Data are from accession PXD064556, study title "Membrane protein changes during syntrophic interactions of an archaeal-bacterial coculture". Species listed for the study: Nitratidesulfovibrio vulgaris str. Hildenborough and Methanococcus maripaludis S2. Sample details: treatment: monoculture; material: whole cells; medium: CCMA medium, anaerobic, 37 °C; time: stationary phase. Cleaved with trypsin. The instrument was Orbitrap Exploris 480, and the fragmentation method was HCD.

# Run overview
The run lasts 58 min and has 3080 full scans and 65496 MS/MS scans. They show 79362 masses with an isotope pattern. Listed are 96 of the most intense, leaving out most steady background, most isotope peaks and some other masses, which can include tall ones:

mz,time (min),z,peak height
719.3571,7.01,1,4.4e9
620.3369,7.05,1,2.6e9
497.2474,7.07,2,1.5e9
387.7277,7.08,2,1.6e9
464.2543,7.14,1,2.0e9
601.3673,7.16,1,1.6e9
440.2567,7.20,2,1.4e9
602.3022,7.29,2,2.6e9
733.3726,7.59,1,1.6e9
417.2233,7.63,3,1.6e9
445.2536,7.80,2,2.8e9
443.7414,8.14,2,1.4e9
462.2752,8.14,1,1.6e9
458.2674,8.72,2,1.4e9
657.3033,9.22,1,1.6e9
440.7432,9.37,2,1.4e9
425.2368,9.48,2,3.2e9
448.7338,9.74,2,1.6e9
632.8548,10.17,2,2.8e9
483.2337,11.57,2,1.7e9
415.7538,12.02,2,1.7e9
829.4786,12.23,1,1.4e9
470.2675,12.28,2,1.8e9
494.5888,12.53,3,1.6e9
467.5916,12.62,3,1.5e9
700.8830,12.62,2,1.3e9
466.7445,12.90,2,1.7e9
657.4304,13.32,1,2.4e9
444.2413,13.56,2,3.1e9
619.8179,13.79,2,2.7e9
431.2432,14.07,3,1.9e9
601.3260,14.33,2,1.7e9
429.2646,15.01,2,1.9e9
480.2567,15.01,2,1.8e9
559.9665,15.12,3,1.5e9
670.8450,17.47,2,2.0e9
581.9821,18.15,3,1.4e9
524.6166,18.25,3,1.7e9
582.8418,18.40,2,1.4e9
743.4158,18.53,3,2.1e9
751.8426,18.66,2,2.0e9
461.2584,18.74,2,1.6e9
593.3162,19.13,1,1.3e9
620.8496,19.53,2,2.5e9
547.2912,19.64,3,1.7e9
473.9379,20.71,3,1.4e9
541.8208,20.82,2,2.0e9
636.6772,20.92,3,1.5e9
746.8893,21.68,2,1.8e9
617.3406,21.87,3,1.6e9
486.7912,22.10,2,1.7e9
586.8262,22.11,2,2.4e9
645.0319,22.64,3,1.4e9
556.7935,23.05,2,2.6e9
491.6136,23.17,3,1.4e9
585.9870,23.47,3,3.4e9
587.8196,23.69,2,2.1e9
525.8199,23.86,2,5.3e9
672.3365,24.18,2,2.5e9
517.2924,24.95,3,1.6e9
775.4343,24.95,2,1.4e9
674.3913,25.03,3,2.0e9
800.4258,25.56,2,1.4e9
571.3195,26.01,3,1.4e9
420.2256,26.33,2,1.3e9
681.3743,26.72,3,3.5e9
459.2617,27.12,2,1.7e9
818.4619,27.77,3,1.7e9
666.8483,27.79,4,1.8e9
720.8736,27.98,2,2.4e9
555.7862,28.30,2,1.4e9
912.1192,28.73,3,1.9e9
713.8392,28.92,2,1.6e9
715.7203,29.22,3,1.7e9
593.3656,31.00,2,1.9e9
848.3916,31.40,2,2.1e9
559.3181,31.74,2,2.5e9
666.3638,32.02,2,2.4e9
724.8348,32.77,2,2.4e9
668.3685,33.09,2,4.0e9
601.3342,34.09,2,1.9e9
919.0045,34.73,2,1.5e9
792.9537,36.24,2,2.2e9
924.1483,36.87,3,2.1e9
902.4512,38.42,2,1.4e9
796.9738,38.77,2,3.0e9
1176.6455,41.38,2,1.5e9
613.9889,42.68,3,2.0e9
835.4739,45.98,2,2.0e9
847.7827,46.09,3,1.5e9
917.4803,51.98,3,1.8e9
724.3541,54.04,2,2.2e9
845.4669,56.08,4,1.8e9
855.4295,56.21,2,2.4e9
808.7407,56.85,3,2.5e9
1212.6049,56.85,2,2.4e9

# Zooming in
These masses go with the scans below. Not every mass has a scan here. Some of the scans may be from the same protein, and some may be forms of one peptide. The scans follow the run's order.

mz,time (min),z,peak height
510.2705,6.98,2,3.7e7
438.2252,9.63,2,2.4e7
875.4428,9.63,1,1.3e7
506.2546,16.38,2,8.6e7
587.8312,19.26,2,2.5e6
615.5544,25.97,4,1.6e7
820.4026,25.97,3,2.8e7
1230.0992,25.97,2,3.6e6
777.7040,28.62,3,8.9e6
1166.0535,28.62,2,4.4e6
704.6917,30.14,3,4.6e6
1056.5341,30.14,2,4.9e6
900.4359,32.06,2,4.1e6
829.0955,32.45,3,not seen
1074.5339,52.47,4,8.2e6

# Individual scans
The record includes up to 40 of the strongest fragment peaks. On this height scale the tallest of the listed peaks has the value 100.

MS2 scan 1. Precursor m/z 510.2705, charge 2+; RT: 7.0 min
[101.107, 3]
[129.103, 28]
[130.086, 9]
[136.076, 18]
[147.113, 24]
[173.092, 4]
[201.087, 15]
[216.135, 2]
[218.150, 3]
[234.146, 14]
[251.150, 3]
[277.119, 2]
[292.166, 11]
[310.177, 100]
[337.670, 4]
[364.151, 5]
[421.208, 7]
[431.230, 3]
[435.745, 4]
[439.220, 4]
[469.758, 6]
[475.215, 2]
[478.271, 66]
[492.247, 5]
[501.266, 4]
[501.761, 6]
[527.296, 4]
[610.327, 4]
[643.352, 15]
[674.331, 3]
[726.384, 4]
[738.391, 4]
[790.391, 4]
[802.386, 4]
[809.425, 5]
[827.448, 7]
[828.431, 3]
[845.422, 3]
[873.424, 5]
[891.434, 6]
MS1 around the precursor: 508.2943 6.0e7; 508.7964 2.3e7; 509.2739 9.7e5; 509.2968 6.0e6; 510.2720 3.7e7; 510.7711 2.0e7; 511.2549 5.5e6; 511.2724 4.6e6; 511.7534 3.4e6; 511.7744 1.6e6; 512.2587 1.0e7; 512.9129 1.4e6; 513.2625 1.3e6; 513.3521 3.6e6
Peak identities: y6 = 643.35, y7 +M(+15.99) = 790.39, y8 +T = 891.43, b8 = 845.42, y8-H2O = 873.42, a1 = 101.11, p-CH4SO(2+) = 478.27, p-H2O(2+) = 501.27, p-NH3(2+) = 501.76
Assignment: KTM(+15.99)PSNVAR
Confidence in the match: 0.85
Also possible: RLQEM(+15.99)QAK, 0.05
More than one peptide fits the precursor and some of the fragments.

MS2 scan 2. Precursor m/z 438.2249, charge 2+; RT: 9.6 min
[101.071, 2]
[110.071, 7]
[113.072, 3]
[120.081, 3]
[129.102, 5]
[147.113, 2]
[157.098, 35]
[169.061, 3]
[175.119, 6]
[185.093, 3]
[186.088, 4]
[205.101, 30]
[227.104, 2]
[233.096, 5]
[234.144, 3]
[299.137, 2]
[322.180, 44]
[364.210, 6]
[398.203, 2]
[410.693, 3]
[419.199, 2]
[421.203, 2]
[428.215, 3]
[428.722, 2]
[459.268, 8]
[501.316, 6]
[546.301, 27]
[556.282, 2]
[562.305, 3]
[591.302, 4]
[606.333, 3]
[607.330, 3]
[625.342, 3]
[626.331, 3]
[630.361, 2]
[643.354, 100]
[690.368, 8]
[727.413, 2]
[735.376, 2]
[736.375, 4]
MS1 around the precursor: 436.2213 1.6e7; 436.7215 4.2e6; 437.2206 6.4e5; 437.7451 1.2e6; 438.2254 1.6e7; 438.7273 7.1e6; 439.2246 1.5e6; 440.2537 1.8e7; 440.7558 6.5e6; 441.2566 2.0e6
Peak identities: y1 +R = 175.12, y4 +NVA = 459.27, y5 +S = 546.30, y6 +P = 643.35, y6(2+) = 322.18, b2 +TM = 233.10, y6-H2O = 625.34, y6-NH3 = 626.33, a2 = 205.10, internal-PS-CO = 157.10, internal-PS = 185.09, internal-PSN = 299.14, internal-PSNV = 398.20
Assignment: TMPSNVAR
Confidence in the match: 0.99

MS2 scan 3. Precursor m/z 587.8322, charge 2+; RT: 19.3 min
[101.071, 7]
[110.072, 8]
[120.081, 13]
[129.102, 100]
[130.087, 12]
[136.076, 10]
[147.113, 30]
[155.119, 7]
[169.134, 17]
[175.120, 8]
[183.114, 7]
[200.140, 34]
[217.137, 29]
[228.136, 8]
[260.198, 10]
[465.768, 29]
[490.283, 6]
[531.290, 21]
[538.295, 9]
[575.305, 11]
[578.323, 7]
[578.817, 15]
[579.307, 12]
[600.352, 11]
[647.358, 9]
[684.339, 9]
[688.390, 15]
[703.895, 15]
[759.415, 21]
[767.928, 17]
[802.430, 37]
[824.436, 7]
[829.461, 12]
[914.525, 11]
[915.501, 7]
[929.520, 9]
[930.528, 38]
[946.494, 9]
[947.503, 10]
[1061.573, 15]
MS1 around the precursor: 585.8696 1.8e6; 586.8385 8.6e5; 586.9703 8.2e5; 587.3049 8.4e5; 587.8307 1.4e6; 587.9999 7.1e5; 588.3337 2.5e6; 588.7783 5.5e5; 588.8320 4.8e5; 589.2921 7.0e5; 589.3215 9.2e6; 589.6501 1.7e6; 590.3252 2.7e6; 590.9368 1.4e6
Peak identities: y1 +K = 147.11, y2 +I = 260.20, y5 +ADE = 575.31, y6 +L = 688.39, y7 +N = 802.43, y8 +K = 930.53, y8(2+) = 465.77, y9 +M = 1061.57, y9(2+) = 531.29, b5 = 600.35, y1-H2O = 129.10, y1-NH3 = 130.09, a2 = 217.14, internal-NL-CO = 200.14, internal-NL = 228.14
Assignment: IMKNLADEIK
Confidence in the match: 0.99

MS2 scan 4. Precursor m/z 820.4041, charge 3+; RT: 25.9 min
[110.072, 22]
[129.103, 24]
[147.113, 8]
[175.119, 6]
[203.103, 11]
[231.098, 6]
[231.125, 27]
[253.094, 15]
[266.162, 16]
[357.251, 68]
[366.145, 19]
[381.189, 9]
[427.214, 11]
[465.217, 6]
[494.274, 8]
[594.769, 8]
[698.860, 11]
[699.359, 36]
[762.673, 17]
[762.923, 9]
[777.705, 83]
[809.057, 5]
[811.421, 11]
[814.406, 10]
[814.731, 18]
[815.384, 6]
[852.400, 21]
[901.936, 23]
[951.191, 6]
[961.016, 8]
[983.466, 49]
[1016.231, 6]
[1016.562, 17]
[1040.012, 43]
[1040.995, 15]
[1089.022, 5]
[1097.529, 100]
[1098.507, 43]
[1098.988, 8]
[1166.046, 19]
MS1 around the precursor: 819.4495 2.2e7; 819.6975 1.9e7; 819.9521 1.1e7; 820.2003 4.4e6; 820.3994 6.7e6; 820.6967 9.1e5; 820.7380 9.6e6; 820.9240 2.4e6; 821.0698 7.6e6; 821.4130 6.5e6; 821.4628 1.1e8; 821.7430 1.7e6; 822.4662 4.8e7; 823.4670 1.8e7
Peak identities: y1 +R = 175.12, y6(2+) = 427.21, y9(2+) +YGD = 594.77, y14(2+) = 852.40, y15(2+) +V = 901.94, y16(2+) +Y = 983.47, y17(2+) +I = 1040.01, y18(2+) +D = 1097.53, y19(2+) +H = 1166.05, y19(3+) = 777.71, b2 +KH = 266.16, b3 +D = 381.19, b4 +I = 494.27, p-H2O(3+) = 814.41, p-NH3(3+) = 814.73, internal-HD = 253.09, imm H = 110.07
Assignment: KHDIYVSLVSEYGDREEYTR
Confidence in the match: 0.90

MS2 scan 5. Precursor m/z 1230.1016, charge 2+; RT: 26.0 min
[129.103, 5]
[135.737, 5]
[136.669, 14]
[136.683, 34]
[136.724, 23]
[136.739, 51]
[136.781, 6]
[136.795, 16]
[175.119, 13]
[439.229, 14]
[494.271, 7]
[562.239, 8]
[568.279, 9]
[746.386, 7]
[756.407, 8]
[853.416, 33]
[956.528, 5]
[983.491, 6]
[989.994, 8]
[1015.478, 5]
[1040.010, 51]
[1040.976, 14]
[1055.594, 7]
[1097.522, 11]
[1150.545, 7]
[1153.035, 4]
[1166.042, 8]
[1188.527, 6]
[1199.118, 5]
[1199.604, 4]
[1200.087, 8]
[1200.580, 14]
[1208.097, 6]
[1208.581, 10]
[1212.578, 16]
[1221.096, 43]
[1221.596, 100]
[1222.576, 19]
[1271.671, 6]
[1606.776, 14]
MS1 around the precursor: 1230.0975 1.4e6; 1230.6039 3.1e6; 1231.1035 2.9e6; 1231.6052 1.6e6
The same neutral mass as scan 4, at another charge and at about the same time. Shared peaks include that scan's b4, y1, y17(2+), y18(2+) and y19(2+).
Peak identities: y1 +R = 175.12, y3 +YT = 439.23, y4 +E = 568.28, y6 +RE = 853.42, y9 +YGD = 1188.53, y17(2+) = 1040.01, y18(2+) +D = 1097.52, y19(2+) +H = 1166.04, b4 = 494.27, b6 +YV = 756.41, b8 +SL = 956.53, b9 +V = 1055.59, b11 +SE = 1271.67, b13(2+) +YG = 746.39, b14 +D = 1606.78, p-H2O(2+) = 1221.10, p-NH3(2+) = 1221.60
Assignment: KHDIYVSLVSEYGDREEYTR
Confidence in the match: 0.99

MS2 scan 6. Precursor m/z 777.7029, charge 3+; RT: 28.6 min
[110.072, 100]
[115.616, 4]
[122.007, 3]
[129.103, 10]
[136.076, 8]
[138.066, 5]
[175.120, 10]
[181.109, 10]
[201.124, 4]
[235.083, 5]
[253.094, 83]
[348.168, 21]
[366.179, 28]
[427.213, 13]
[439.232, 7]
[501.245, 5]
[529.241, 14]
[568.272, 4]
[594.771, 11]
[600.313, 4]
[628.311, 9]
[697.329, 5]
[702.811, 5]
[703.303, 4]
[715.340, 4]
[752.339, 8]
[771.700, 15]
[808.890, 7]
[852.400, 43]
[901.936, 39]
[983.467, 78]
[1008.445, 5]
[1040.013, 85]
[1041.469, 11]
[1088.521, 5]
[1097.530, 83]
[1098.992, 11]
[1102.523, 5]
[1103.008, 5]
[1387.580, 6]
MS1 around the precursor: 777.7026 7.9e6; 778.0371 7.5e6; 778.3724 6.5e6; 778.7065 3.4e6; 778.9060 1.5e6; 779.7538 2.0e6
Against scan 5, this peptide measures about 128.10 Da lighter. Shared peaks include scan 5's y1, y3, y4, y17(2+) and y18(2+). Moved by the same mass: that scan's b4 to 366.18 (b3 here), b6 to 628.31 (b5 here).
Peak identities: y1 +R = 175.12, y3 +YT = 439.23, y4 +E = 568.27, y6(2+) +RE = 427.21, y9(2+) +YGD = 594.77, y11(2+) +SE = 702.81, y12(2+) +V = 752.34, y13(2+) +L = 808.89, y14(2+) +S = 852.40, y15(2+) +V = 901.94, y16(2+) +Y = 983.47, y17(2+) +I = 1040.01, y18(2+) +D = 1097.53, b2 +HD = 253.09, b3 +I = 366.18, b4 +Y = 529.24, b5 +V = 628.31, b6 +S = 715.34, y8-NH3 = 1008.45, y11-NH3 = 1387.58, y18-H2O(2+) = 1088.52, b2-H2O = 235.08, b3-H2O = 348.17, a4 = 501.25, a5 = 600.31, p-H2O(3+) = 771.70, internal-SL = 201.12, imm H = 110.07, imm Y = 136.08
Assignment: HDIYVSLVSEYGDREEYTR
Confidence in the match: 0.99

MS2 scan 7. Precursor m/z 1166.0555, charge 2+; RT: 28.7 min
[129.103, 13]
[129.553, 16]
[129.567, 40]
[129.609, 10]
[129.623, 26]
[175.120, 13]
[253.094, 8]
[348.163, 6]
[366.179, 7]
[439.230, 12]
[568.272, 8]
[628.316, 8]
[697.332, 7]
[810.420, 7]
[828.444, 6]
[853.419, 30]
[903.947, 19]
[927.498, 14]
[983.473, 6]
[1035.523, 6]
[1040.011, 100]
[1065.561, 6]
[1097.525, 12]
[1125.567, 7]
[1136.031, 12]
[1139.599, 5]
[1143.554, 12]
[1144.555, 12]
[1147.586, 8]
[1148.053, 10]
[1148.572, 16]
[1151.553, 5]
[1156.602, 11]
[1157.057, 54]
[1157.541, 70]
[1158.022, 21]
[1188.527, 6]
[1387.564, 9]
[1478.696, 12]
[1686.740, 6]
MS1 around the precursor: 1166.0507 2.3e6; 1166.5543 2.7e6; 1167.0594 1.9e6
Same neutral mass as scan 6, at another charge and at about the same time. Shared peaks include scan 6's b3, b5, y1, y3, y4, y16(2+), y17(2+) and y18(2+).
Peak identities: y1 +R = 175.12, y3 +YT = 439.23, y4 +E = 568.27, y6 +RE = 853.42, y9 +YGD = 1188.53, y16(2+) = 983.47, y17(2+) +I = 1040.01, y18(2+) +D = 1097.53, b2 +HD = 253.09, b3 +I = 366.18, b5 +YV = 628.32, b8 +SLV = 927.50, b10 +SE = 1143.55, b13 +YGD = 1478.70, y11-NH3 = 1387.56, y14-NH3 = 1686.74, b3-H2O = 348.16, b6-H2O = 697.33, b7-H2O = 810.42, b10-H2O = 1125.57, p-H2O(2+) = 1157.06, p-NH3(2+) = 1157.54, b10 13C = 1144.56
Assignment: HDIYVSLVSEYGDREEYTR
Confidence in the match: 0.99

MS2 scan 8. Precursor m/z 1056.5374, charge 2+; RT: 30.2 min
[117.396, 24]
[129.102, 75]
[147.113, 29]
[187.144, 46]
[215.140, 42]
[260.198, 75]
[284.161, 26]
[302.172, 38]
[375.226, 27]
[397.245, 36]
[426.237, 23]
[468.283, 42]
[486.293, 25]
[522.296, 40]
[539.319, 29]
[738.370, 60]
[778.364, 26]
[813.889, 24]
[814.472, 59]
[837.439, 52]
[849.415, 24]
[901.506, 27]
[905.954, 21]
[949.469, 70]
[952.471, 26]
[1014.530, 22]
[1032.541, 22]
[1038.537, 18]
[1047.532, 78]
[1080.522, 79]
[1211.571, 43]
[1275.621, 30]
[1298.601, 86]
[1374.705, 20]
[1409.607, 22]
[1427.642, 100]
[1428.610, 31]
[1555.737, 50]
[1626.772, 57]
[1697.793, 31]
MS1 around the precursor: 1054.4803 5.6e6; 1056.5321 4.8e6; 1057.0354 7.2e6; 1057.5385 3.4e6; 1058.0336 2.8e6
Peak identities: y1 +K = 147.11, y2 +L = 260.20, y3 +D = 375.23, y4 +F = 522.30, y6 +SE = 738.37, y7 +V = 837.44, y8 +D = 952.47, y10 +GA = 1080.52, y11 +M = 1211.57, y12 +S = 1298.60, y13 +E = 1427.64, y14 +K = 1555.74, y14(2+) = 778.36, y15 +A = 1626.77, y15(2+) = 813.89, y16 +A = 1697.79, y16(2+) = 849.42, y17(2+) +L = 905.95, y18(2+) +S = 949.47, b2 +TI = 215.14, b3 +S = 302.17, b5 +LA = 486.29, b8 +AKE = 814.47, b9 +S = 901.51, b10 +M = 1032.54, b13 +GAD = 1275.62, b14 +V = 1374.71, y1-H2O = 129.10, b3-H2O = 284.16, b4-H2O = 397.25, b5-H2O = 468.28, b6-H2O = 539.32, b10-H2O = 1014.53, a2 = 187.14, p-H2O(2+) = 1047.53
Assignment: TISLAAKESMGADVSEFDLK
Confidence in the match: 0.99

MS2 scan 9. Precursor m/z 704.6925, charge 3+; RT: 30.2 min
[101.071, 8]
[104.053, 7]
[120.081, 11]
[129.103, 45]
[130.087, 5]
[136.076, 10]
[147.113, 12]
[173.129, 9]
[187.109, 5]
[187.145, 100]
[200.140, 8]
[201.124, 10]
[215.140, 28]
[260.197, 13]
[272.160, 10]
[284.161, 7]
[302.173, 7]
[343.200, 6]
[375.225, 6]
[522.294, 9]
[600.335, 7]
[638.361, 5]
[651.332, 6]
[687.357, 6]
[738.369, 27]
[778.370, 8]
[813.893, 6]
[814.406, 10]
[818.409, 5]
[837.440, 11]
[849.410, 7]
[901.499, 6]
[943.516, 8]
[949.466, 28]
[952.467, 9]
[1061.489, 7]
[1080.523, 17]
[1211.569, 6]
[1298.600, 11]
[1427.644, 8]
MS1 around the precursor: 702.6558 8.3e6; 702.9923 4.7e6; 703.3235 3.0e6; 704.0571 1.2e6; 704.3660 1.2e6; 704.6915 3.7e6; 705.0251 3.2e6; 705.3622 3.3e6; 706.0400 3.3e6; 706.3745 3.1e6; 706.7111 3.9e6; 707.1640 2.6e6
The same neutral mass as scan 8, at another charge and at about the same time. Shared peaks include scan 8's y10, y11, y12, y13, y14(2+), y15(2+), y16(2+) and y18(2+).
Peak identities: y1 +K = 147.11, y2 +L = 260.20, y3 +D = 375.23, y4 +F = 522.29, y5 +E = 651.33, y6 +S = 738.37, y7 +V = 837.44, y8 +D = 952.47, y10 +GA = 1080.52, y11 +M = 1211.57, y12 +S = 1298.60, y13 +E = 1427.64, y14(2+) +K = 778.37, y15(2+) +A = 813.89, y16(2+) +A = 849.41, y18(2+) +SL = 949.47, b2 +TI = 215.14, b3 +S = 302.17, b9 = 901.50, y1-H2O = 129.10, y1-NH3 = 130.09, b3-H2O = 284.16, a2 = 187.15, internal-IS-CO = 173.13, internal-VS = 187.11, internal-AK = 200.14, internal-IS = 201.12, internal-SLA = 272.16, internal-SLAA = 343.20, imm M = 104.05, imm F = 120.08
Assignment: TISLAAKESMGADVSEFDLK
Confidence in the match: 0.99

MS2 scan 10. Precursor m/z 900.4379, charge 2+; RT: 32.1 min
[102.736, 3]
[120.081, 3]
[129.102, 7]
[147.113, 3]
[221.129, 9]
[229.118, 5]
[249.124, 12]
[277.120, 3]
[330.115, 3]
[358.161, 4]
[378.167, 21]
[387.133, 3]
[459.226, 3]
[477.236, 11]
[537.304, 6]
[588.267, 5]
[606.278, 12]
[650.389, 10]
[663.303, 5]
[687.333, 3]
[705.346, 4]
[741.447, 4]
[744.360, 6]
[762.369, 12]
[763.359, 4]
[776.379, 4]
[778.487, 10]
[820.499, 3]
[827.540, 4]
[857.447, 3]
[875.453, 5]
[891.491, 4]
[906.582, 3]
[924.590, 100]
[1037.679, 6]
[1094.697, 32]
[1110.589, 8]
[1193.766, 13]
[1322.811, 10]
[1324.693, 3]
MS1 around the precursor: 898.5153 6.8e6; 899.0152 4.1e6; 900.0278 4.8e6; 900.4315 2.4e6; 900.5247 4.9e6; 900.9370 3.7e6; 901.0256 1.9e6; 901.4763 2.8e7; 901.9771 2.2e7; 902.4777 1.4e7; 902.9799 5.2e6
Peak identities: y1 +K = 147.11, y9 = 1110.59, y11 +DV = 1324.69, y1-H2O = 129.10, b3-H2O = 330.12, b4-H2O = 387.13, imm F = 120.08
Assignment: ESMGADVSEFDLKIMK
Confidence in the match: 0.60
Further peaks fit a co-eluting peptide: TFEVEVGIPPASALIKK [z=2] - b2 = 249.12, b3 = 378.17, b4 = 477.24, b5 = 606.28, b6 = 705.35, b7 = 762.37, y8 = 827.54, b8 = 875.45, y9 = 924.59, y10 = 1037.68, y11 = 1094.70, y12 = 1193.77, y13 = 1322.81

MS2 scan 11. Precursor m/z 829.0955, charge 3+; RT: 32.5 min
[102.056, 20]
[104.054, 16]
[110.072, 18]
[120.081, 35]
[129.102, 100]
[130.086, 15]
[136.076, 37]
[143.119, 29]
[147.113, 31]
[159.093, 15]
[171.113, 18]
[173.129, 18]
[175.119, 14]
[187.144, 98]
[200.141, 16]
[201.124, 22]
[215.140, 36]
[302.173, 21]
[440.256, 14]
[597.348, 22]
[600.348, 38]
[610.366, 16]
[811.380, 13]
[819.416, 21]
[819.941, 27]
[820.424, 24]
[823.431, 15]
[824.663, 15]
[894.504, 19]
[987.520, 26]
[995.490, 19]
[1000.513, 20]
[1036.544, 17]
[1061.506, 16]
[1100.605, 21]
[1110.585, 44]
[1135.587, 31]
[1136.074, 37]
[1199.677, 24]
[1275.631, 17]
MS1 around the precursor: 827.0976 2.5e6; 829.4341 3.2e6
Peak identities: y1 +K = 147.11, y9 = 1110.59, y21(2+) = 1135.59, b2 +TI = 215.14, b3 +S = 302.17, b13 = 1275.63, y1-H2O = 129.10, y1-NH3 = 130.09, a2 = 187.14, imm E = 102.06, imm M = 104.05, imm F = 120.08
Assignment: TISLAAKESMGADVSEFDLKIMK as its M+1 isotope
Confidence in the match: 0.90

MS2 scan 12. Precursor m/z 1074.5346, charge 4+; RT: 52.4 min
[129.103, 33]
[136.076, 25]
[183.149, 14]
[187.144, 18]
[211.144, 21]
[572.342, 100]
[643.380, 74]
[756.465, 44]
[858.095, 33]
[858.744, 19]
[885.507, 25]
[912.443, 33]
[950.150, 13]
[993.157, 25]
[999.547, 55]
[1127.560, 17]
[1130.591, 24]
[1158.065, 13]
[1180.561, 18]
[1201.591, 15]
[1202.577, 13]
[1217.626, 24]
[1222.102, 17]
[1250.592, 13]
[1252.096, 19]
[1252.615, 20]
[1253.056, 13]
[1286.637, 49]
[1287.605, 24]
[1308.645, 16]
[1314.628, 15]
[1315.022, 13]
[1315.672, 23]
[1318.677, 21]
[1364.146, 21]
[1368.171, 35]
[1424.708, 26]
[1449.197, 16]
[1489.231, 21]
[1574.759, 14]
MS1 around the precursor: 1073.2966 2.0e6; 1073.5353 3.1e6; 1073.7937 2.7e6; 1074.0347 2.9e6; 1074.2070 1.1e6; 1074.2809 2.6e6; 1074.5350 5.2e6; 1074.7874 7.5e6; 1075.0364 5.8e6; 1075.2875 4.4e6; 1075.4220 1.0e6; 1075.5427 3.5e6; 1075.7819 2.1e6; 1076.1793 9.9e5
Peak identities: y5 = 572.34, y6 +A = 643.38, y7 +I = 756.47, y8 +E = 885.51, y9 +N = 999.55, y10 +M = 1130.59, y11 +S = 1217.63, y12 +T = 1318.68, y28(3+) = 1127.56, b19(2+) = 1158.07, b20(2+) +Q = 1222.10, b21(2+) +E = 1286.64, b21(3+) = 858.10, b22(2+) +Y = 1368.17, b22(3+) = 912.44, b23(2+) +L = 1424.71, b23(3+) = 950.15, b24(2+) +E = 1489.23, b24(3+) = 993.16, b29(3+) = 1180.56, y1-H2O = 129.10, b26-NH3(2+) = 1574.76, imm Y = 136.08
Assignment: IMKNLADEIKSMYEYRESLQEYLETSMNEIAPNLTK
Confidence in the match: 0.90

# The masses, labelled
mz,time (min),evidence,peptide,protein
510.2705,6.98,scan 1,KTM(+15.99)PSNVAR,RNA 2'-O-methyl modification protein (NOP5/NOP56) (Q6LZM8)
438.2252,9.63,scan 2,TMPSNVAR,RNA 2'-O-methyl modification protein (NOP5/NOP56) (Q6LZM8)
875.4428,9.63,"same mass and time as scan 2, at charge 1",TMPSNVAR,RNA 2'-O-methyl modification protein (NOP5/NOP56) (Q6LZM8)
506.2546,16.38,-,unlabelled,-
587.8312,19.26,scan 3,IMKNLADEIK,RNA 2'-O-methyl modification protein (NOP5/NOP56) (Q6LZM8)
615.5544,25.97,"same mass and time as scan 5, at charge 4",KHDIYVSLVSEYGDREEYTR,RNA 2'-O-methyl modification protein (NOP5/NOP56) (Q6LZM8)
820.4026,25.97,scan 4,KHDIYVSLVSEYGDREEYTR,RNA 2'-O-methyl modification protein (NOP5/NOP56) (Q6LZM8)
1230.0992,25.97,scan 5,KHDIYVSLVSEYGDREEYTR,RNA 2'-O-methyl modification protein (NOP5/NOP56) (Q6LZM8)
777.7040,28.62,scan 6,HDIYVSLVSEYGDREEYTR,RNA 2'-O-methyl modification protein (NOP5/NOP56) (Q6LZM8)
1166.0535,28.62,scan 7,HDIYVSLVSEYGDREEYTR,RNA 2'-O-methyl modification protein (NOP5/NOP56) (Q6LZM8)
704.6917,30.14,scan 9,TISLAAKESMGADVSEFDLK,RNA 2'-O-methyl modification protein (NOP5/NOP56) (Q6LZM8)
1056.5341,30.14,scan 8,TISLAAKESMGADVSEFDLK,RNA 2'-O-methyl modification protein (NOP5/NOP56) (Q6LZM8)
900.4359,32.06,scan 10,ESMGADVSEFDLKIMK (uncertain),"RNA 2'-O-methyl modification protein (NOP5/NOP56) (Q6LZM8), if the peptide is right"
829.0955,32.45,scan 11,TISLAAKESMGADVSEFDLKIMK as its M+1 isotope,RNA 2'-O-methyl modification protein (NOP5/NOP56) (Q6LZM8)
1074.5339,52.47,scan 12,IMKNLADEIKSMYEYRESLQEYLETSMNEIAPNLTK,RNA 2'-O-methyl modification protein (NOP5/NOP56) (Q6LZM8)

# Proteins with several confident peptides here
- Scans 1, 2, 3, 4, 5, 6, 7, 8, 9, 11 and 12: 8 peptides of RNA 2'-O-methyl modification protein (NOP5/NOP56) (MMP0596, Q6LZM8). These scans cover residues 168-187 and 192-256 of its 476 residues. Scan 10 may belong here too.